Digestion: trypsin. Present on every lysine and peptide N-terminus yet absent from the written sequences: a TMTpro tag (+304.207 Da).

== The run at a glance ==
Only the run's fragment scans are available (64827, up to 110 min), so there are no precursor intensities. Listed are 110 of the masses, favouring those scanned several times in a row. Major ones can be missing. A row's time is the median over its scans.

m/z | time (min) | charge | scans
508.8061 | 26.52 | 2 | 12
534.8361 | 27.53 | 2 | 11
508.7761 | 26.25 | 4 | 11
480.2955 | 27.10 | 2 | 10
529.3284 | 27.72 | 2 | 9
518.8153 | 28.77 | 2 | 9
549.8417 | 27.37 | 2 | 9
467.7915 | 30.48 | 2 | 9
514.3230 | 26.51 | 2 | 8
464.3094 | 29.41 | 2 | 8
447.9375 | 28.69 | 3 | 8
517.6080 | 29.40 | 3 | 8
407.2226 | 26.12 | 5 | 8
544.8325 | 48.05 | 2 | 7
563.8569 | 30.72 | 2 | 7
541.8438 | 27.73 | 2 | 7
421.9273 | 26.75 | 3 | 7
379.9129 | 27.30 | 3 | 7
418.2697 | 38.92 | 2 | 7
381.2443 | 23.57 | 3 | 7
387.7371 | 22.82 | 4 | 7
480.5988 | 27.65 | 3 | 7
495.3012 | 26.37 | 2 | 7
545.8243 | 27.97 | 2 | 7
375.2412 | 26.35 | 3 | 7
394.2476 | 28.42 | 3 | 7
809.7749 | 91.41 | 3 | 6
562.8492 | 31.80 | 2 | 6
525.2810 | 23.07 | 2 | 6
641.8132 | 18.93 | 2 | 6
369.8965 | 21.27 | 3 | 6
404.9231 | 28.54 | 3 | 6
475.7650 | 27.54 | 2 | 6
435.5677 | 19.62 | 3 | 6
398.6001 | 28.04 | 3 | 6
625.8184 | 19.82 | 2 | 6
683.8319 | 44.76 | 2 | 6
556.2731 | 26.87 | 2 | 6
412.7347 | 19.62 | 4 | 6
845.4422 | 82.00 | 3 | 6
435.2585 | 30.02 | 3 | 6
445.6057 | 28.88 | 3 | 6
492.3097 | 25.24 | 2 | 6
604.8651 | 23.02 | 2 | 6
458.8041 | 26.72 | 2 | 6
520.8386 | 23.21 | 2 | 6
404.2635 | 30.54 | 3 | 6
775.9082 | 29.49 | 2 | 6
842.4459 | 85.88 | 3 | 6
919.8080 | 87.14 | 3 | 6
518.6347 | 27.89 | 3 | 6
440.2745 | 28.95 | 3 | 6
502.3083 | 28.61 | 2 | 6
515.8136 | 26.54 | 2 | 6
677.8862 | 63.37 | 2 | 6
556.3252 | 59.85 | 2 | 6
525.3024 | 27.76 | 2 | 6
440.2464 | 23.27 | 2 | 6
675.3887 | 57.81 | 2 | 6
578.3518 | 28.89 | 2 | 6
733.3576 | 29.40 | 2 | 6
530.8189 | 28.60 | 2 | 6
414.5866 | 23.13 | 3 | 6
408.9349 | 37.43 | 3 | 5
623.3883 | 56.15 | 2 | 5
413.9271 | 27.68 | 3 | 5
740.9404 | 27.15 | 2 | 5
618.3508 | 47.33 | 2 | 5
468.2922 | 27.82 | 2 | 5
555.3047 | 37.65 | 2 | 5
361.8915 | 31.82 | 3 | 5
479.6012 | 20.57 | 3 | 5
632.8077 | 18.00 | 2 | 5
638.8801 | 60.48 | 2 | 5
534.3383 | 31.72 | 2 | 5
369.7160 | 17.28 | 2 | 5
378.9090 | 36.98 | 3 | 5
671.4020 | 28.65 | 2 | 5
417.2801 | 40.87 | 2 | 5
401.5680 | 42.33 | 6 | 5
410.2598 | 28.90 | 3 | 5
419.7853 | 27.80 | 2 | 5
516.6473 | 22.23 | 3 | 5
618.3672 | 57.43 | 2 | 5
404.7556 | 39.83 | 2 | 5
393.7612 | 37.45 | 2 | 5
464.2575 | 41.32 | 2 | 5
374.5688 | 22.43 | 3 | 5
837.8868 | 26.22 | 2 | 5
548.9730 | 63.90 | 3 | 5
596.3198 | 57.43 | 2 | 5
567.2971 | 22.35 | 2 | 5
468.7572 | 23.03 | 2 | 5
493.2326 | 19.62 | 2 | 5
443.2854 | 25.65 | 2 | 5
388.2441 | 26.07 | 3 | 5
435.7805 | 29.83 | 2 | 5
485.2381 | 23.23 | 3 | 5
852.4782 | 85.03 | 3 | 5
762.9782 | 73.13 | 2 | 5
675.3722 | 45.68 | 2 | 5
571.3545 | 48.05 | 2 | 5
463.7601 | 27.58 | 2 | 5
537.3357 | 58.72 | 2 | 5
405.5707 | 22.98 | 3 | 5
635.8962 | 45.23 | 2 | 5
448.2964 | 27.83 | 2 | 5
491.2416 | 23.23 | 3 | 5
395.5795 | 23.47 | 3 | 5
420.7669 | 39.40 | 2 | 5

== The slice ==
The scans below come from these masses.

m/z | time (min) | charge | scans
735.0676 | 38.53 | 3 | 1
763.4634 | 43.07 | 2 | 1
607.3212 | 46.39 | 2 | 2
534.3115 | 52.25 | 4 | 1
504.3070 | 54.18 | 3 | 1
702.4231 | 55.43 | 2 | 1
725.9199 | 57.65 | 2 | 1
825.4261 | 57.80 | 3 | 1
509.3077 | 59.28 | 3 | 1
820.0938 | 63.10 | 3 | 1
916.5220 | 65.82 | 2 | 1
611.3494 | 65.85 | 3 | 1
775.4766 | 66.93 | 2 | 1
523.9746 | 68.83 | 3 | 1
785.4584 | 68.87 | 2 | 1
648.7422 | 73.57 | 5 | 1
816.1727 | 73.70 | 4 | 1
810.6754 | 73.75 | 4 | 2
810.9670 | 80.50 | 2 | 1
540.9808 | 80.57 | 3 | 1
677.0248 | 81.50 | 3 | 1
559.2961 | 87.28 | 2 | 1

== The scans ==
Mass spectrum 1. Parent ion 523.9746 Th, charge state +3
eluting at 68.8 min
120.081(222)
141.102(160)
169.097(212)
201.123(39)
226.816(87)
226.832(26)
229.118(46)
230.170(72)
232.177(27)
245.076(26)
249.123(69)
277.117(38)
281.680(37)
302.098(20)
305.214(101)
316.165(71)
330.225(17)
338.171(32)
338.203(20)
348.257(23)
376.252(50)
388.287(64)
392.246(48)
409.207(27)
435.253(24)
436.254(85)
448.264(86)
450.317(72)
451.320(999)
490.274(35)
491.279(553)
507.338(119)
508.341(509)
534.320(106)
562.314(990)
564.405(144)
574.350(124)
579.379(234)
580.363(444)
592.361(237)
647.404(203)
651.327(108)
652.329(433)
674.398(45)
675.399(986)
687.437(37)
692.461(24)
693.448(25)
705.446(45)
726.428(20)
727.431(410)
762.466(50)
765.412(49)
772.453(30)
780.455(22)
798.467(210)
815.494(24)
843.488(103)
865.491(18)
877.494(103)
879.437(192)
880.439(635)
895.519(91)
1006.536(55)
Sequence: ADALPAFEK (confidence 0.99)
Interpreted peaks:
| m/z | ion |
|---|---|
| 120.08 | imm. F |
| 141.10 | PA-CO internal |
| 169.10 | PA internal |
| 249.12 | FE-CO internal |
| 277.12 | FE internal |
| 281.68 | y2-H2O++ |
| 305.21 | tag ion |
| 316.17 | PAF internal |
| 348.26 | a1 |
| 376.25 | b1 |
| 448.26 | y5++ |
| 451.32 | y1 |
| 491.28 | b2 |
| 534.32 | a3 |
| 562.31 | b3 |
| 580.36 | y2 |
| 647.40 | a4 |
| 675.40 | b4 |
| 727.43 | y3 |
| 772.45 | b5 |
| 780.46 | y4-H2O |
| 798.47 | y4 |
| 815.49 | a6 |
| 843.49 | b6 |
| 895.52 | y5 |
Probably mixed in: MTDLDLAGK, 3+, precursor 524.64. Ions: y2 508.34, y3 579.38, b3 652.33, y4 692.46, b4 765.41, b5 880.44

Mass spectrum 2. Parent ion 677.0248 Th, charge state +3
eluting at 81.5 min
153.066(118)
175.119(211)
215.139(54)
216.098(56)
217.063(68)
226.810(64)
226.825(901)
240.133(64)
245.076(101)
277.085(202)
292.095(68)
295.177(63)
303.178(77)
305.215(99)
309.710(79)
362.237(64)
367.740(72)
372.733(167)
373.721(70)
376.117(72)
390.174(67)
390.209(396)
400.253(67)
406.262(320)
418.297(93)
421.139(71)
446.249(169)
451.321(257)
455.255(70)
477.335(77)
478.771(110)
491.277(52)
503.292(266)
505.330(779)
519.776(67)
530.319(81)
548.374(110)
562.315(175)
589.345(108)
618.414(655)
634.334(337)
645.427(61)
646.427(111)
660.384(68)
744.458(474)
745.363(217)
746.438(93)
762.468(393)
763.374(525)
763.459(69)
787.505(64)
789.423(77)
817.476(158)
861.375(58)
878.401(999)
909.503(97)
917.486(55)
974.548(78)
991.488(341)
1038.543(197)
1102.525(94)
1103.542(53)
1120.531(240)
Sequence: GEAIAAFM(ox)QEAPFIGR picked at isotope +1 (confidence 0.90)
Interpreted peaks:
| m/z | ion |
|---|---|
| 175.12 | y1 |
| 295.18 | y5++ |
| 305.22 | tag ion |
| 362.24 | b1 |
| 491.28 | b2 |
| 562.32 | b3 |
| 589.35 | y5 |
| 660.38 | y6 |
| 746.44 | b5 |
| 789.42 | y7 |
| 817.48 | b6 |
| 917.49 | y8 |

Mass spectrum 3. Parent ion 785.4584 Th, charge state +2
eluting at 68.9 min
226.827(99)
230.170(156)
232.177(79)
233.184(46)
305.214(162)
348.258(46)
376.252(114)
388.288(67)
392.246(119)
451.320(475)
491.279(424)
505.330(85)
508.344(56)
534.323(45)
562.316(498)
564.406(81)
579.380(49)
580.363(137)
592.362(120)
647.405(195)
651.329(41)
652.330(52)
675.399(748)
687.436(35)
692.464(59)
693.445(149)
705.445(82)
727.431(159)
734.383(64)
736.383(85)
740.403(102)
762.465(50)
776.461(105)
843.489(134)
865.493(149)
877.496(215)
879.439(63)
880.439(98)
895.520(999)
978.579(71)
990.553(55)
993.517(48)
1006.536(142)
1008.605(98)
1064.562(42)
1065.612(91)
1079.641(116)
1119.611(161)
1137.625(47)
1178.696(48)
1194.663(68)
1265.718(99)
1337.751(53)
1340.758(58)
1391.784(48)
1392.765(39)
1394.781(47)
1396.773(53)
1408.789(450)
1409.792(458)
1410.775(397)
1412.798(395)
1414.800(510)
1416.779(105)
The same neutral mass as scan 1, in a different charge state and at about the same time. The peaks in common include scan 1's b2, b3, b4, b6, y1, y2, y3 and y5.
Sequence: ADALPAFEK (confidence 0.99)
Interpreted peaks:
| m/z | ion |
|---|---|
| 305.21 | tag ion |
| 348.26 | a1 |
| 376.25 | b1 |
| 451.32 | y1 |
| 491.28 | b2 |
| 534.32 | a3 |
| 562.32 | b3 |
| 580.36 | y2 |
| 647.41 | a4 |
| 675.40 | b4 |
| 727.43 | y3 |
| 776.46 | parent-H2O++ |
| 843.49 | b6 |
| 895.52 | y5 |
| 990.55 | b7 |
| 1008.61 | y6 |
| 1079.64 | y7 |
| 1194.66 | y8 |
Probably mixed in: MTDLDLAGK, 2+, precursor 786.45. Ions: y2 508.34, y3 579.38, b3 652.33, y4 692.46, b5 880.44, b7 1064.56

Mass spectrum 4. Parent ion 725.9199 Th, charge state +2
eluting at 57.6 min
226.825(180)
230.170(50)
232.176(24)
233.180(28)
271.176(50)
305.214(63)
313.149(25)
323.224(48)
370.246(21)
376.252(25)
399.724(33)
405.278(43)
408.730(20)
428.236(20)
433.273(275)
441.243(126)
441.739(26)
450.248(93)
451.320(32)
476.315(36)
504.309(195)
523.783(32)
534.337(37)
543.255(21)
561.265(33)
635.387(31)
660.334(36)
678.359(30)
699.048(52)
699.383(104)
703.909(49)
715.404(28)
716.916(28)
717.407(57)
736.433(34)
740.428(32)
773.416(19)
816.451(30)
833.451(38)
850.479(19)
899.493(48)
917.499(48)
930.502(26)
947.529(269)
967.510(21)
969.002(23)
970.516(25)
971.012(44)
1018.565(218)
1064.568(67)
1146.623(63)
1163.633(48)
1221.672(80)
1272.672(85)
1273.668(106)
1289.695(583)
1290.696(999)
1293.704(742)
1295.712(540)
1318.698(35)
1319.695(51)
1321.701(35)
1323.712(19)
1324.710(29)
Sequence: QAPNTTFVIR (confidence 0.99)
Interpreted peaks:
| m/z | ion |
|---|---|
| 271.18 | y2-NH3 |
| 305.21 | tag ion |
| 313.15 | PNT internal |
| 370.25 | y3-NH3 |
| 405.28 | a1 |
| 433.27 | b1 |
| 476.32 | a2 |
| 504.31 | b2 |
| 534.34 | y4 |
| 561.27 | PNTTF internal |
| 635.39 | y5 |
| 660.33 | PNTTFV internal |
| 715.40 | b4 |
| 716.92 | parent-H2O++ |
| 717.41 | parent-NH3++ |
| 736.43 | y6 |
| 816.45 | b5 |
| 833.45 | y7-NH3 |
| 850.48 | y7 |
| 899.49 | b6-H2O |
| 917.50 | b6 |
| 930.50 | y8-NH3 |
| 947.53 | y8 |
| 1018.57 | y9 |
| 1064.57 | b7 |
| 1163.63 | b8 |

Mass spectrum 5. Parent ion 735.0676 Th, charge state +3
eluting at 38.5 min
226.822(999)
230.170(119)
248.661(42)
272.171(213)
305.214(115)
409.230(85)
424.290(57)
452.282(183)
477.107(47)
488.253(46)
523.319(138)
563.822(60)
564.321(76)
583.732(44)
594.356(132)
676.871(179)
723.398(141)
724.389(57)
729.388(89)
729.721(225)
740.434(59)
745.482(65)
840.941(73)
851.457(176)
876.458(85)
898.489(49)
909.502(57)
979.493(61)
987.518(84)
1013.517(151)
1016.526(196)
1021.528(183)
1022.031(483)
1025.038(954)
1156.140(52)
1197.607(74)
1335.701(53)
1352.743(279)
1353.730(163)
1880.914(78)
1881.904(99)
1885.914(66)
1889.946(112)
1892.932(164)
Sequence: FAAEQPENGKNHPR (confidence 0.99)
Interpreted peaks:
| m/z | ion |
|---|---|
| 272.17 | y2 |
| 305.21 | tag ion |
| 409.23 | y3 |
| 424.29 | a1 |
| 452.28 | b1 |
| 523.32 | b2 |
| 563.82 | y7++ |
| 564.32 | y7++ 13C |
| 594.36 | b3 |
| 676.87 | y9++ |
| 723.40 | b4 |
| 729.39 | parent-NH3+++ |
| 729.72 | parent-NH3+++ 13C |
| 840.94 | y12++ |
| 851.46 | b5 |
| 876.46 | y13++ |
| 1335.70 | y9-NH3 |
| 1352.74 | y9 |

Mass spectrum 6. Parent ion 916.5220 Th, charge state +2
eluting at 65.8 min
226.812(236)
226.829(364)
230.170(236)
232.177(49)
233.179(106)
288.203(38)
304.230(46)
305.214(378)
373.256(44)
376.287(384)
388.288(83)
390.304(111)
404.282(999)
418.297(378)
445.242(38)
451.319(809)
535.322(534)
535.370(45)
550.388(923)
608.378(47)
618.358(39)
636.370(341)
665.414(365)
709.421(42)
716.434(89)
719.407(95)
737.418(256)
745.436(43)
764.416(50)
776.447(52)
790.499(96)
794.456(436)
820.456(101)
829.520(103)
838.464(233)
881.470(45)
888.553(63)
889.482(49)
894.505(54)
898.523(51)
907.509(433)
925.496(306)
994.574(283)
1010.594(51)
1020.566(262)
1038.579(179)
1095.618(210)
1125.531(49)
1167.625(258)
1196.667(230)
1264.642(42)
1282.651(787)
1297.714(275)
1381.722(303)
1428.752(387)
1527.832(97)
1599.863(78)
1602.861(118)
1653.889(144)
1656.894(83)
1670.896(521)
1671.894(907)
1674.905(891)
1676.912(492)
Sequence: VMTTTSIEDVK (confidence 0.99)
Interpreted peaks:
| m/z | ion |
|---|---|
| 305.21 | tag ion |
| 376.29 | a1 |
| 404.28 | b1 |
| 451.32 | y1 |
| 535.32 | b2 |
| 550.39 | y2 |
| 608.38 | a3 |
| 618.36 | b3-H2O |
| 636.37 | b3 |
| 665.41 | y3 |
| 709.42 | a4 |
| 719.41 | b4-H2O |
| 737.42 | b4 |
| 776.45 | y4-H2O |
| 794.46 | y4 |
| 820.46 | b5-H2O |
| 838.46 | b5 |
| 907.51 | parent-H2O++ |
| 925.50 | b6 |
| 994.57 | y6 |
| 1020.57 | b7-H2O |
| 1038.58 | b7 |
| 1095.62 | y7 |
| 1167.63 | b8 |
| 1196.67 | y8 |
| 1264.64 | b9-H2O |
| 1282.65 | b9 |
| 1297.71 | y9 |
| 1381.72 | b10 |
| 1428.75 | y10 |

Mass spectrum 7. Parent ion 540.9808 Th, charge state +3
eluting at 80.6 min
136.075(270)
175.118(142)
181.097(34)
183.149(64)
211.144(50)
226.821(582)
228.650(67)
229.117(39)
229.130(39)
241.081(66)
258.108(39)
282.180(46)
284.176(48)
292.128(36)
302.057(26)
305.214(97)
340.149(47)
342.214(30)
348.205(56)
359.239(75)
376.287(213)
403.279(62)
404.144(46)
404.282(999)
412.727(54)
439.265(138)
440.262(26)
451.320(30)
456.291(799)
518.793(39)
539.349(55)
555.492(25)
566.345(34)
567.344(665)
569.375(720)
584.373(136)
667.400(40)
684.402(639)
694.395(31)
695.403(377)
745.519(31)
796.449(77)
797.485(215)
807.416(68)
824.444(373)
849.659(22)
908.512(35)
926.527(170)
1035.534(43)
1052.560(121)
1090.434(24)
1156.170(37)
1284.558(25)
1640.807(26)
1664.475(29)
Sequence: VYQELDLPLAR (confidence 0.99)
Interpreted peaks:
| m/z | ion |
|---|---|
| 136.08 | imm. Y |
| 175.12 | y1 |
| 183.15 | LP-CO internal |
| 211.14 | LP internal |
| 228.65 | y4++ |
| 229.12 | LD internal |
| 229.13 | y2-NH3 |
| 258.11 | QE internal |
| 282.18 | PLA internal |
| 292.13 | YQ internal |
| 305.21 | tag ion |
| 342.21 | y3-NH3 |
| 359.24 | y3 |
| 376.29 | a1 |
| 404.28 | b1 |
| 439.27 | y4-NH3 |
| 456.29 | y4 |
| 518.79 | y9-H2O++ |
| 539.35 | a2 |
| 567.34 | b2 |
| 569.38 | y5 |
| 684.40 | y6 |
| 695.40 | b3 |
| 796.45 | a4 |
| 797.49 | y7 |
| 807.42 | b4-NH3 |
| 824.44 | b4 |
| 908.51 | y8-H2O |
| 926.53 | y8 |
| 1035.53 | b6-NH3 |
| 1052.56 | b6 |

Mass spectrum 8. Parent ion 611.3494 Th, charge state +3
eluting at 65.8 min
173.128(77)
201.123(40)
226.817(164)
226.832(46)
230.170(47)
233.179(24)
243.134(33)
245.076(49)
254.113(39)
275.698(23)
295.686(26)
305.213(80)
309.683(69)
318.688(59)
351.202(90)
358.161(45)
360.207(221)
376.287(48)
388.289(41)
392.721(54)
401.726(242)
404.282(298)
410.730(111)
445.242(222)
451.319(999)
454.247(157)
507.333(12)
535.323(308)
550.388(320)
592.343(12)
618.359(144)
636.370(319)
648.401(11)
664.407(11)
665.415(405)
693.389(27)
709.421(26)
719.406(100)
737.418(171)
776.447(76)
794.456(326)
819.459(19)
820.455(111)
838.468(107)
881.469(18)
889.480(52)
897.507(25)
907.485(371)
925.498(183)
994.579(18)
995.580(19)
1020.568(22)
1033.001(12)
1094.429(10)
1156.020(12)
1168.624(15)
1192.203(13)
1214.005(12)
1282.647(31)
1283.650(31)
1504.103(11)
Same neutral mass as scan 6, at another charge and at about the same time. The peaks in common include that scan's b5, b6, b9, y1, y2, y3, y4 and y6.
Sequence: VMTTTSIEDVK (confidence 0.99)
Interpreted peaks:
| m/z | ion |
|---|---|
| 173.13 | SI-CO internal |
| 201.12 | SI internal |
| 243.13 | IE internal |
| 245.08 | ED internal |
| 275.70 | y2++ |
| 305.21 | tag ion |
| 358.16 | IED internal |
| 376.29 | a1 |
| 404.28 | b1 |
| 451.32 | y1 |
| 507.33 | a2 |
| 535.32 | b2 |
| 550.39 | y2 |
| 618.36 | b3-H2O |
| 636.37 | b3 |
| 665.42 | y3 |
| 709.42 | a4 |
| 719.41 | b4-H2O |
| 737.42 | b4 |
| 776.45 | y4-H2O |
| 794.46 | y4 |
| 820.46 | b5-H2O |
| 838.47 | b5 |
| 897.51 | a6 |
| 907.49 | b6-H2O |
| 925.50 | b6 |
| 994.58 | y6 |
| 995.58 | y6 13C |
| 1020.57 | b7-H2O |
| 1282.65 | b9 |
| 1283.65 | b9 13C |

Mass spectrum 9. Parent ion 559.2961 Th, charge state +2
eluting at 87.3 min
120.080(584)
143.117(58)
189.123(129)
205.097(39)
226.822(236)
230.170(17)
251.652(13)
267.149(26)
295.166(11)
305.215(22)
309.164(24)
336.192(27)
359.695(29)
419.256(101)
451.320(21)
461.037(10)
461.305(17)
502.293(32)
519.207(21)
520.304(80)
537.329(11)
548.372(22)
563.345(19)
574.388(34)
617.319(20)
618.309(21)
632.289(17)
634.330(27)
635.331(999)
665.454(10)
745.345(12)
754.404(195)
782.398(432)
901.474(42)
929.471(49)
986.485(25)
Sequence: NTDFFGL (confidence 0.99)
Interpreted peaks:
| m/z | ion |
|---|---|
| 120.08 | imm. F |
| 189.12 | y2 |
| 205.10 | FG internal |
| 305.22 | tag ion |
| 336.19 | y3 |
| 419.26 | b1 |
| 502.29 | b2-H2O |
| 520.30 | b2 |
| 617.32 | b3-H2O |
| 618.31 | b3-NH3 |
| 635.33 | b3 |
| 754.40 | a4 |
| 782.40 | b4 |
| 901.47 | a5 |
| 929.47 | b5 |
| 986.49 | b6 |

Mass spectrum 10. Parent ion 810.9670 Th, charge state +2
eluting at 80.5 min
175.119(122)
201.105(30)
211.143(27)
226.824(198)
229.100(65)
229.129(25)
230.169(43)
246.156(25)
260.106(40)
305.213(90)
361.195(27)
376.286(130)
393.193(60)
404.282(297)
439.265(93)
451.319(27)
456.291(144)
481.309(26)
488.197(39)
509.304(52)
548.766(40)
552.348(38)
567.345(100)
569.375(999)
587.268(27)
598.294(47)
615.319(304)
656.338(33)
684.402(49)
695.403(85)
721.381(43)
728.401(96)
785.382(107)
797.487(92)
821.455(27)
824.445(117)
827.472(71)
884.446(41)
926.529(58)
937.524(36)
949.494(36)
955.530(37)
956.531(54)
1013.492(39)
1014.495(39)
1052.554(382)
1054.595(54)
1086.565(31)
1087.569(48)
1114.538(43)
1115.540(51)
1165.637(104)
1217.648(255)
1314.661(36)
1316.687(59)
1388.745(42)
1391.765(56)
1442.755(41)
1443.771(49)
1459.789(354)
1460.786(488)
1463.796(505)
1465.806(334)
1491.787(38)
The same neutral mass as scan 7, at another charge and at about the same time. Recurring here: that scan's b4, b6, y1, y4, y5, y6, y7 and y8.
Sequence: VYQELDLPLAR (confidence 0.99)
Interpreted peaks:
| m/z | ion |
|---|---|
| 175.12 | y1 |
| 211.14 | LP internal |
| 229.13 | y2-NH3 |
| 246.16 | y2 |
| 305.21 | tag ion |
| 376.29 | a1 |
| 404.28 | b1 |
| 439.27 | y4-NH3 |
| 456.29 | y4 |
| 552.35 | y5-NH3 |
| 567.35 | b2 |
| 569.38 | y5 |
| 684.40 | y6 |
| 695.40 | b3 |
| 797.49 | y7 |
| 824.45 | b4 |
| 926.53 | y8 |
| 937.52 | b5 |
| 1052.55 | b6 |
| 1054.60 | y9 |
| 1165.64 | b7 |
| 1217.65 | y10 |

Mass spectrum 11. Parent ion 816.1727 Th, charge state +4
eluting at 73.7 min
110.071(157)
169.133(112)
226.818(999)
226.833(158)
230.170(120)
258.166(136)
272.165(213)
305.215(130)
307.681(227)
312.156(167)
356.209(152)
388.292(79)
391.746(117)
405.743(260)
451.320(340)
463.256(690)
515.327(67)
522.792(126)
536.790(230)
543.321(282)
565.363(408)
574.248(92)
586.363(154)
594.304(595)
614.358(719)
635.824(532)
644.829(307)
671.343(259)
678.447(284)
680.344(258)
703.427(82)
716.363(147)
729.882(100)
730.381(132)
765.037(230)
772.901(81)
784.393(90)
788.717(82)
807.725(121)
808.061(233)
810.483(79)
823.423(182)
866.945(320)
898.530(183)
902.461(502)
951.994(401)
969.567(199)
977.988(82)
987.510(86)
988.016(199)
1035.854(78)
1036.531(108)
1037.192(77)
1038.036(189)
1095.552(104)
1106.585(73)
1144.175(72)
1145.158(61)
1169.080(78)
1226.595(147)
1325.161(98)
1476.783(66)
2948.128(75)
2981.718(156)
Sequence: THAPVDFDTAVASTITSHDAGYINK with a sodium ion in place of a proton (+21.982 Da) (unlocalised) (confidence 0.90)
Interpreted peaks:
| m/z | ion |
|---|---|
| 110.07 | imm. H |
| 272.17 | b2++ |
| 305.22 | tag ion |
| 307.68 | b3++ |
| 312.16 | PVD internal |
| 356.21 | b4++ |
| 405.74 | b5++ |
| 451.32 | y1 |
| 463.26 | b6++ |
| 515.33 | a2 |
| 536.79 | b7++ |
| 543.32 | b2 |
| 565.36 | y2 |
| 574.25 | PVDFD internal |
| 586.36 | a3 |
| 594.30 | b8++ |
| 614.36 | b3 |
| 635.82 | b9-H2O++ |
| 644.83 | b9++ |
| 671.34 | b10-H2O++ |
| 678.45 | y3 |
| 680.34 | b10++ |
| 716.36 | y10++ |
| 729.88 | b11++ |
| 730.38 | b11++ 13C |
| 765.04 | b19+++ |
| 772.90 | y11++ |
| 788.72 | b20+++ |
| 807.73 | b21+++ |
| 808.06 | b21+++ 13C |
| 810.48 | b5 |
| 823.42 | y12++ |
| 866.95 | y13++ |
| 898.53 | y5 |
| 902.46 | y14++ |
| 951.99 | y15++ |
| 969.57 | y6 |
| 987.51 | y16++ |
| 988.02 | y16++ 13C |
| 1038.04 | y17++ |
| 1095.55 | y18++ |
| 1106.59 | y7 |
| 1169.08 | y19++ |
| 1226.60 | y20++ |

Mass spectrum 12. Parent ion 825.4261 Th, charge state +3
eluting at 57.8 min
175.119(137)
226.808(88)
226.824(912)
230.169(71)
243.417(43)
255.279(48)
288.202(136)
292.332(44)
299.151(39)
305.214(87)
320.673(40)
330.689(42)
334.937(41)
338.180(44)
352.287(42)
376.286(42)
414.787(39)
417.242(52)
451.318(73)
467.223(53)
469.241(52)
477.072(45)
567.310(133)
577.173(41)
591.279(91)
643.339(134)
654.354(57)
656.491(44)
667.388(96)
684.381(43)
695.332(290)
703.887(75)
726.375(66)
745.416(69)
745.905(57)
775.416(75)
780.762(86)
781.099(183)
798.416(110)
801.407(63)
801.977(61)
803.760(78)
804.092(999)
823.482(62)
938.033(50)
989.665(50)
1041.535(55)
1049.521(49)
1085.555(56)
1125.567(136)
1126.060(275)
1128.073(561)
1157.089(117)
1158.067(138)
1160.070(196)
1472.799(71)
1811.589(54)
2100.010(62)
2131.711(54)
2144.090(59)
Sequence: FDFSHNEAM(ox)KPEEIR (confidence 0.90)
Interpreted peaks:
| m/z | ion |
|---|---|
| 175.12 | y1 |
| 288.20 | y2 |
| 305.21 | tag ion |
| 417.24 | y3 |
| 567.31 | b2 |
| 591.28 | b7++ |
| 643.34 | y5 |
| 801.41 | b4 |
| 804.09 | parent-CH4SO+++ |
| 1472.80 | y10-CH4SO |

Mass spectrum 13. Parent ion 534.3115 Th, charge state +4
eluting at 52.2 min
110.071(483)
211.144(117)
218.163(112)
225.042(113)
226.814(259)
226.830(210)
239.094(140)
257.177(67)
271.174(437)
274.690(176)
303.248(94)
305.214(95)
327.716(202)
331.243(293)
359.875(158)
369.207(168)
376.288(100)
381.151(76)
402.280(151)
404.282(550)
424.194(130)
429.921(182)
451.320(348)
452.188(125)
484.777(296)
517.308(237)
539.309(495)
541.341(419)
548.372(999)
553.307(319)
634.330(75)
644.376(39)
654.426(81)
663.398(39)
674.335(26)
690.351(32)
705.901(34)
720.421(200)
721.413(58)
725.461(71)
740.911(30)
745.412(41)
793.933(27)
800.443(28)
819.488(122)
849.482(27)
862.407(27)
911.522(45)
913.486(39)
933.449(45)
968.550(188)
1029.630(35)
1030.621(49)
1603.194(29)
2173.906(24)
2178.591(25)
Sequence: VHLAGEGHPIVGDPK (confidence 0.99)
Interpreted peaks:
| m/z | ion |
|---|---|
| 110.07 | imm. H |
| 211.14 | PI internal |
| 271.17 | b2++ |
| 274.69 | y2++ |
| 305.21 | tag ion |
| 327.72 | b3++ |
| 369.21 | b8+++ |
| 376.29 | a1 |
| 381.15 | GEGH internal |
| 404.28 | b1 |
| 451.32 | y1 |
| 484.78 | b7++ |
| 541.34 | b2 |
| 548.37 | y2 |
| 553.31 | b8++ |
| 654.43 | b3 |
| 663.40 | y3 |
| 720.42 | y4 |
| 725.46 | b4 |
| 740.91 | y12++ |
| 793.93 | b13++ |
| 819.49 | y5 |
| 911.52 | b6 |
| 968.55 | b7 |
| 1029.63 | y7 |

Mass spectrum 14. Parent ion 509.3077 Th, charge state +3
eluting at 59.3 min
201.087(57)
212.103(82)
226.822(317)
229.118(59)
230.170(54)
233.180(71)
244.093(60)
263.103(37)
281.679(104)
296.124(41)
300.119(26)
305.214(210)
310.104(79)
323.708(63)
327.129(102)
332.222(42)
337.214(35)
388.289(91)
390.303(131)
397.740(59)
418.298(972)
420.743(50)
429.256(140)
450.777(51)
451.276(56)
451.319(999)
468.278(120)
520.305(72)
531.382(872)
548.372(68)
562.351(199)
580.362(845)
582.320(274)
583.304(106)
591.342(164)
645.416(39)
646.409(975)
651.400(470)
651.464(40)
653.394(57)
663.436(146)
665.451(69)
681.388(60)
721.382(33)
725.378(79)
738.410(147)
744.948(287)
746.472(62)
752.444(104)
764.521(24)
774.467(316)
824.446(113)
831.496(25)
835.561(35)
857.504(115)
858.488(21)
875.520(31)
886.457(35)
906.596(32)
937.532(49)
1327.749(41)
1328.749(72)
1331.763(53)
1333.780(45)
Sequence: LLDQTAEK (confidence 0.99)
Interpreted peaks:
| m/z | ion |
|---|---|
| 201.09 | AE internal |
| 229.12 | LD internal |
| 244.09 | DQ internal |
| 281.68 | y2-H2O++ |
| 305.21 | tag ion |
| 390.30 | a1 |
| 418.30 | b1 |
| 451.32 | y1 |
| 531.38 | b2 |
| 562.35 | y2-H2O |
| 580.36 | y2 |
| 646.41 | b3 |
| 651.40 | y3 |
| 746.47 | a4 |
| 752.44 | y4 |
| 774.47 | b4 |
| 857.50 | b5-H2O |
| 858.49 | b5-NH3 |
| 875.52 | b5 |

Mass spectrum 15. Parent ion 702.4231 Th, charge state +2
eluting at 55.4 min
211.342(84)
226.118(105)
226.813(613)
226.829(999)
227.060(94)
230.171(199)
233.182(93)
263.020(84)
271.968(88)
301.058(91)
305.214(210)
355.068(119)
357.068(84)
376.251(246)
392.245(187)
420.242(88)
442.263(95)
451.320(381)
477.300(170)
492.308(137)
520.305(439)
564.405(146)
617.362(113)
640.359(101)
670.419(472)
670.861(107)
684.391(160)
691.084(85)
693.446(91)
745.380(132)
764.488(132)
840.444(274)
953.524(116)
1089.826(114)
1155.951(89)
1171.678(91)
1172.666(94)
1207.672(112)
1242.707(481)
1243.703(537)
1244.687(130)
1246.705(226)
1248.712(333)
Sequence: ATYAELK (confidence 0.99)
Interpreted peaks:
| m/z | ion |
|---|---|
| 305.21 | tag ion |
| 376.25 | b1 |
| 451.32 | y1 |
| 477.30 | b2 |
| 564.41 | y2 |
| 640.36 | b3 |
| 693.45 | y3 |
| 764.49 | y4 |
| 840.44 | b5 |
| 953.52 | b6 |

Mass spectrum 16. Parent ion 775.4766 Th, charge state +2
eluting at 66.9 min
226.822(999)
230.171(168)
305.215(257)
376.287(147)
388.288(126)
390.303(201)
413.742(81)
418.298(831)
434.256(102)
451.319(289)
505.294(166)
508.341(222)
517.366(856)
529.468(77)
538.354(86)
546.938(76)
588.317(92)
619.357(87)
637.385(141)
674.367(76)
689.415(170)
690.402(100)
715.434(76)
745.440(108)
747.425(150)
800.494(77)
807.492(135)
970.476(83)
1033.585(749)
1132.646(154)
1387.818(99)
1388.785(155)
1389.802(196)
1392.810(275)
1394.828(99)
Sequence: LVPEGIEGK (confidence 0.99)
Interpreted peaks:
| m/z | ion |
|---|---|
| 305.22 | tag ion |
| 390.30 | a1 |
| 418.30 | b1 |
| 451.32 | y1 |
| 508.34 | y2 |
| 517.37 | b2 |
| 637.39 | y3 |
| 800.49 | b5 |
| 807.49 | y5 |
| 1033.59 | y7 |
| 1132.65 | y8 |

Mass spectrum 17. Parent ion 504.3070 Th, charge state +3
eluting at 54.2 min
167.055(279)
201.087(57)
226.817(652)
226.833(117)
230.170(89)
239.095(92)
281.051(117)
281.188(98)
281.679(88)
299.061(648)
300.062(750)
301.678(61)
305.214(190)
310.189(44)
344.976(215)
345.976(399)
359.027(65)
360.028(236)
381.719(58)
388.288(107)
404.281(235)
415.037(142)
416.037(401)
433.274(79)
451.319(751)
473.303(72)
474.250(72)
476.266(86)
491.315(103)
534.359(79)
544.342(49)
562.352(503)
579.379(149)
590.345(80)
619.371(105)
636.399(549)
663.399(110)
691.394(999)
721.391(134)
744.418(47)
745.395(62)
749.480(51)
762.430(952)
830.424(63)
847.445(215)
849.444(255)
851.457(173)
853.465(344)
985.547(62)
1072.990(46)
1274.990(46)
Sequence: VSAEALGQK (confidence 0.99)
Interpreted peaks:
| m/z | ion |
|---|---|
| 201.09 | AE internal |
| 281.68 | y2-NH3++ |
| 305.21 | tag ion |
| 310.19 | y3-NH3++ |
| 404.28 | b1 |
| 451.32 | y1 |
| 473.30 | b2-H2O |
| 491.32 | b2 |
| 534.36 | a3 |
| 544.34 | b3-H2O |
| 562.35 | b3 |
| 579.38 | y2 |
| 619.37 | y3-NH3 |
| 636.40 | y3 |
| 663.40 | a4 |
| 691.39 | b4 |
| 744.42 | b5-H2O |
| 749.48 | y4 |
| 762.43 | b5 |

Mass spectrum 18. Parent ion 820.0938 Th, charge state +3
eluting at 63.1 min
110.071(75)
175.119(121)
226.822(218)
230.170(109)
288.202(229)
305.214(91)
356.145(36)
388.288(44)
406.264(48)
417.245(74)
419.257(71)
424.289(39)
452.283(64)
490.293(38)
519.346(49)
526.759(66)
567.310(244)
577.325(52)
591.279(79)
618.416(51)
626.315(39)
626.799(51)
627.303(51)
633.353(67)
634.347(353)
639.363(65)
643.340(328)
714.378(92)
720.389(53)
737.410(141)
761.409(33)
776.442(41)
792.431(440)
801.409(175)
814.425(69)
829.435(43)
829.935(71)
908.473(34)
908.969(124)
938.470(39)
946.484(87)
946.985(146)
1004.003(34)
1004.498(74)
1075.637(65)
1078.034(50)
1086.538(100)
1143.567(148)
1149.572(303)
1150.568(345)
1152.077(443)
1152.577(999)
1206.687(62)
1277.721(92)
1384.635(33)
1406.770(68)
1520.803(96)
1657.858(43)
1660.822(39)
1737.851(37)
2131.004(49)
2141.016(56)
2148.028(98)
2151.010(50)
Against scan 12, the neutral mass is about 16.00 Da lighter. Recurring here: scan 12's b2, b4, b7++, y1, y2, y3 and y5.
Sequence: FDFSHNEAMKPEEIR (confidence 0.99)
Interpreted peaks:
| m/z | ion |
|---|---|
| 110.07 | imm. H |
| 175.12 | y1 |
| 288.20 | y2 |
| 305.21 | tag ion |
| 356.15 | PEE internal |
| 417.25 | y3 |
| 424.29 | a1 |
| 452.28 | b1 |
| 526.76 | b6++ |
| 567.31 | b2 |
| 591.28 | b7++ |
| 626.32 | y5-NH3 |
| 626.80 | b8++ |
| 627.30 | b8++ 13C |
| 639.36 | y8++ |
| 643.34 | y5 |
| 714.38 | b3 |
| 801.41 | b4 |
| 814.43 | parent-NH3+++ |
| 829.44 | y11++ |
| 829.94 | y11++ 13C |
| 908.47 | b10++ |
| 938.47 | b5 |
| 946.48 | y13++ |
| 946.99 | y13++ 13C |
| 1004.00 | y14++ |
| 1004.50 | y14++ 13C |
| 1075.64 | y6 |
| 1206.69 | y7 |
| 1277.72 | y8 |
| 1406.77 | y9 |
| 1520.80 | y10 |
| 1657.86 | y11 |

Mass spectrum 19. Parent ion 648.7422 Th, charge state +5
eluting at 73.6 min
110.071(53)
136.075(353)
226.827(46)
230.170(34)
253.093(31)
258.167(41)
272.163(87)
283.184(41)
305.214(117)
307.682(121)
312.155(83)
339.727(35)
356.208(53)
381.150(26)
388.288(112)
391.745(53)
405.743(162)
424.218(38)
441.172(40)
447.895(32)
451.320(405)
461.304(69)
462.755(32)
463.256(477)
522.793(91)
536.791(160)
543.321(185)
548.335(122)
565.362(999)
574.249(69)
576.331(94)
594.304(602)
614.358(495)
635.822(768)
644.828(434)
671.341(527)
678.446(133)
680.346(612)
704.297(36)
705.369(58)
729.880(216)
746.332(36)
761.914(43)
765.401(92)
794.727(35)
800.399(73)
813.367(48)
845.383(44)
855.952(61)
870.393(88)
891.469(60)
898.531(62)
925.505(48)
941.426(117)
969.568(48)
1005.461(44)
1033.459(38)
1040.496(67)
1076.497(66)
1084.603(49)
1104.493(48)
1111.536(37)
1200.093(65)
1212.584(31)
Compared with scan 11, this peptide measures about 21.99 Da lighter. The peaks in common include scan 11's b9++, b10++, b11++, y1, y2, y3, y5 and y6. Moved by the same mass, divided by the ion's charge: scan 11's b21+++ to 800.40, y7 to 1084.60, y10++ to 705.37, y11++ to 761.91, y13++ to 855.95.
Sequence: THAPVDFDTAVASTITSHDAGYINK (confidence 0.99)
Interpreted peaks:
| m/z | ion |
|---|---|
| 110.07 | imm. H |
| 136.08 | imm. Y |
| 253.09 | HD internal |
| 272.16 | b2++ |
| 283.18 | y2++ |
| 305.21 | tag ion |
| 307.68 | b3++ |
| 312.16 | PVD internal |
| 339.73 | y3++ |
| 356.21 | b4++ |
| 381.15 | HDAG internal |
| 405.74 | b5++ |
| 441.17 | TSHD internal |
| 451.32 | y1 |
| 463.26 | b6++ |
| 536.79 | b7++ |
| 543.32 | b2 |
| 548.34 | y2-NH3 |
| 565.36 | y2 |
| 574.25 | PVDFD internal |
| 594.30 | b8++ |
| 614.36 | b3 |
| 635.82 | b9-H2O++ |
| 644.83 | b9++ |
| 671.34 | b10-H2O++ |
| 678.45 | y3 |
| 680.35 | b10++ |
| 705.37 | y10++ |
| 729.88 | b11++ |
| 761.91 | y11++ |
| 765.40 | b12++ |
| 800.40 | b21+++ |
| 855.95 | y13++ |
| 891.47 | y14++ |
| 898.53 | y5 |
| 925.51 | b6 |
| 969.57 | y6 |
| 1084.60 | y7 |
| 1200.09 | b21++ |

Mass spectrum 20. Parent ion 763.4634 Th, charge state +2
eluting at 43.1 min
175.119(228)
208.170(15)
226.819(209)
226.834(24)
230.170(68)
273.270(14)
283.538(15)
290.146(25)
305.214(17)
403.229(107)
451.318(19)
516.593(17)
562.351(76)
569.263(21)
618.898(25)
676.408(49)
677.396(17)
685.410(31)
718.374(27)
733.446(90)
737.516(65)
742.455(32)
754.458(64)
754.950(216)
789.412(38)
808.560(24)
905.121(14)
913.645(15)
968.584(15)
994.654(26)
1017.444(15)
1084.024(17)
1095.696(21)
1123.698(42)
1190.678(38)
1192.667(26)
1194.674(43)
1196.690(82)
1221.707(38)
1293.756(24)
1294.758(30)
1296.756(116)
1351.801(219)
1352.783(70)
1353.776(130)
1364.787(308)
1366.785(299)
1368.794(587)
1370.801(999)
Sequence: KASVEIDR (confidence 0.99)
Interpreted peaks:
| m/z | ion |
|---|---|
| 175.12 | y1 |
| 290.15 | y2 |
| 305.21 | tag ion |
| 403.23 | y3 |
| 562.35 | b5++ |
| 618.90 | b6++ |
| 676.41 | b7++ |
| 718.37 | y6 |
| 737.52 | b1 |
| 754.46 | parent-H2O++ |
| 754.95 | parent-NH3++ |
| 789.41 | y7 |
| 808.56 | b2 |
| 994.65 | b4 |
| 1095.70 | a5 |
| 1123.70 | b5 |
| 1351.80 | b7 |

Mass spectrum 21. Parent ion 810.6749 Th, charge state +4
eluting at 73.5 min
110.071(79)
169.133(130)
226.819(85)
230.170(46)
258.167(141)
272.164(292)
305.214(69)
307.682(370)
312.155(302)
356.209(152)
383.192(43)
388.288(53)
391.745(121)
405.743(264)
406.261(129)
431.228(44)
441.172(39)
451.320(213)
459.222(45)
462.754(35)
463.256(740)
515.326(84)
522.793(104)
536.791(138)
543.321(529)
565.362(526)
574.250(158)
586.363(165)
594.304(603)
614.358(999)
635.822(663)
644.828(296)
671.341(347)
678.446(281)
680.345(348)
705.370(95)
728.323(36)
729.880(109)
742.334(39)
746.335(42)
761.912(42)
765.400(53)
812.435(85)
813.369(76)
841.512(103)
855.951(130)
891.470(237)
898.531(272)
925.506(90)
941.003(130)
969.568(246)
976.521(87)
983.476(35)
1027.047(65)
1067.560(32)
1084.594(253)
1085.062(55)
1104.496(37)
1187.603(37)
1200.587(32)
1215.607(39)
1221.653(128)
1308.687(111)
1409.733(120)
The same neutral mass as scan 19, at another charge and at about the same time. The peaks in common include scan 19's y3, y5, y6, y7, y10++, y11++, y13++ and y14++.
Sequence: THAPVDFDTAVASTITSHDAGYINK (confidence 0.99)
Interpreted peaks:
| m/z | ion |
|---|---|
| 110.07 | imm. H |
| 272.16 | b2++ |
| 305.21 | tag ion |
| 307.68 | b3++ |
| 312.16 | PVD internal |
| 356.21 | b4++ |
| 383.19 | APVD internal |
| 405.74 | b5++ |
| 406.26 | b1 |
| 441.17 | TSHD internal |
| 451.32 | y1 |
| 459.22 | PVDF internal |
| 463.26 | b6++ |
| 515.33 | a2 |
| 536.79 | b7++ |
| 543.32 | b2 |
| 565.36 | y2 |
| 574.25 | PVDFD internal |
| 586.36 | a3 |
| 594.30 | b8++ |
| 614.36 | b3 |
| 635.82 | b9-H2O++ |
| 644.83 | b9++ |
| 671.34 | b10-H2O++ |
| 678.45 | y3 |
| 680.35 | b10++ |
| 705.37 | y10++ |
| 729.88 | b11++ |
| 761.91 | y11++ |
| 765.40 | b12++ |
| 812.44 | y12++ |
| 841.51 | y4 |
| 855.95 | y13++ |
| 891.47 | y14++ |
| 898.53 | y5 |
| 925.51 | b6 |
| 941.00 | y15++ |
| 969.57 | y6 |
| 976.52 | y16++ |
| 1027.05 | y17++ |
| 1067.56 | y7-NH3 |
| 1084.59 | y7 |
| 1187.60 | b8 |
| 1215.61 | y20++ |
| 1221.65 | y8 |
| 1308.69 | y9 |
| 1409.73 | y10 |

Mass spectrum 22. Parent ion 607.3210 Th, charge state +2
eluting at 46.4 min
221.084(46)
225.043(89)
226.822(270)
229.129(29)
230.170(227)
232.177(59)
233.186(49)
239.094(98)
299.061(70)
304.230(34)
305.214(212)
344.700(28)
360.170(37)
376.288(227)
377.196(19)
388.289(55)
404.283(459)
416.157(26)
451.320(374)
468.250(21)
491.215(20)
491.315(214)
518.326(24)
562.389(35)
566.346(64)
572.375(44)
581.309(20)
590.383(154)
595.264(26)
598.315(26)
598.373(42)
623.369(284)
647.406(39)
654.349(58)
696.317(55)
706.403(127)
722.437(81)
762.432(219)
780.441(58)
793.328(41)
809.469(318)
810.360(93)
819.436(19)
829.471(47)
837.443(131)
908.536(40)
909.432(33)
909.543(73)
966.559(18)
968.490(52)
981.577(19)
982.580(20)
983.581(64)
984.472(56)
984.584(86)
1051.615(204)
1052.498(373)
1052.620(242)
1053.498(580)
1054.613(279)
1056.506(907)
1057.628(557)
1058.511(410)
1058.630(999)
Sequence: VNTSMMAR (confidence 0.90)
Interpreted peaks:
| m/z | ion |
|---|---|
| 229.13 | y2-NH3 |
| 305.21 | tag ion |
| 360.17 | y3-NH3 |
| 376.29 | a1 |
| 377.20 | y3 |
| 404.28 | b1 |
| 491.22 | y4-NH3 |
| 518.33 | b2 |
| 595.26 | y5 |
| 598.32 | parent-H2O++ |
| 696.32 | y6 |
| 706.40 | b4 |
| 793.33 | y7-NH3 |
| 810.36 | y7 |
| 819.44 | b5-H2O |
| 837.44 | b5 |
| 968.49 | b6 |

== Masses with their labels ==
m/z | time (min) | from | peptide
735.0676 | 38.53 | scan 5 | FAAEQPENGKNHPR
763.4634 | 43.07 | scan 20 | KASVEIDR
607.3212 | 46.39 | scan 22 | VNTSMMAR
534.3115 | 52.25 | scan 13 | VHLAGEGHPIVGDPK
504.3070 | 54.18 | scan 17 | VSAEALGQK
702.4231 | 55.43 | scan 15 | ATYAELK
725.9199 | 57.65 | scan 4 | QAPNTTFVIR
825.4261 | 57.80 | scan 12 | FDFSHNEAM(ox)KPEEIR
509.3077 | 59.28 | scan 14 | LLDQTAEK
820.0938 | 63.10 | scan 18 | FDFSHNEAMKPEEIR
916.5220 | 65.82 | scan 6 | VMTTTSIEDVK
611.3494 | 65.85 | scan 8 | VMTTTSIEDVK
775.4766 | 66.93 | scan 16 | LVPEGIEGK
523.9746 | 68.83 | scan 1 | ADALPAFEK
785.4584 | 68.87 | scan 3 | ADALPAFEK
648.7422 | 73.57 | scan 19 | THAPVDFDTAVASTITSHDAGYINK
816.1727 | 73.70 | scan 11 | THAPVDFDTAVASTITSHDAGYINK, carrying a sodium ion in place of a proton (+21.982 Da) at an undetermined site
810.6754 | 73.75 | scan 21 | THAPVDFDTAVASTITSHDAGYINK
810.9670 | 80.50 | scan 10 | VYQELDLPLAR
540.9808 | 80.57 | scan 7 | VYQELDLPLAR
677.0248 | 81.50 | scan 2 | GEAIAAFM(ox)QEAPFIGR picked at isotope +1
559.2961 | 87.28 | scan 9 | NTDFFGL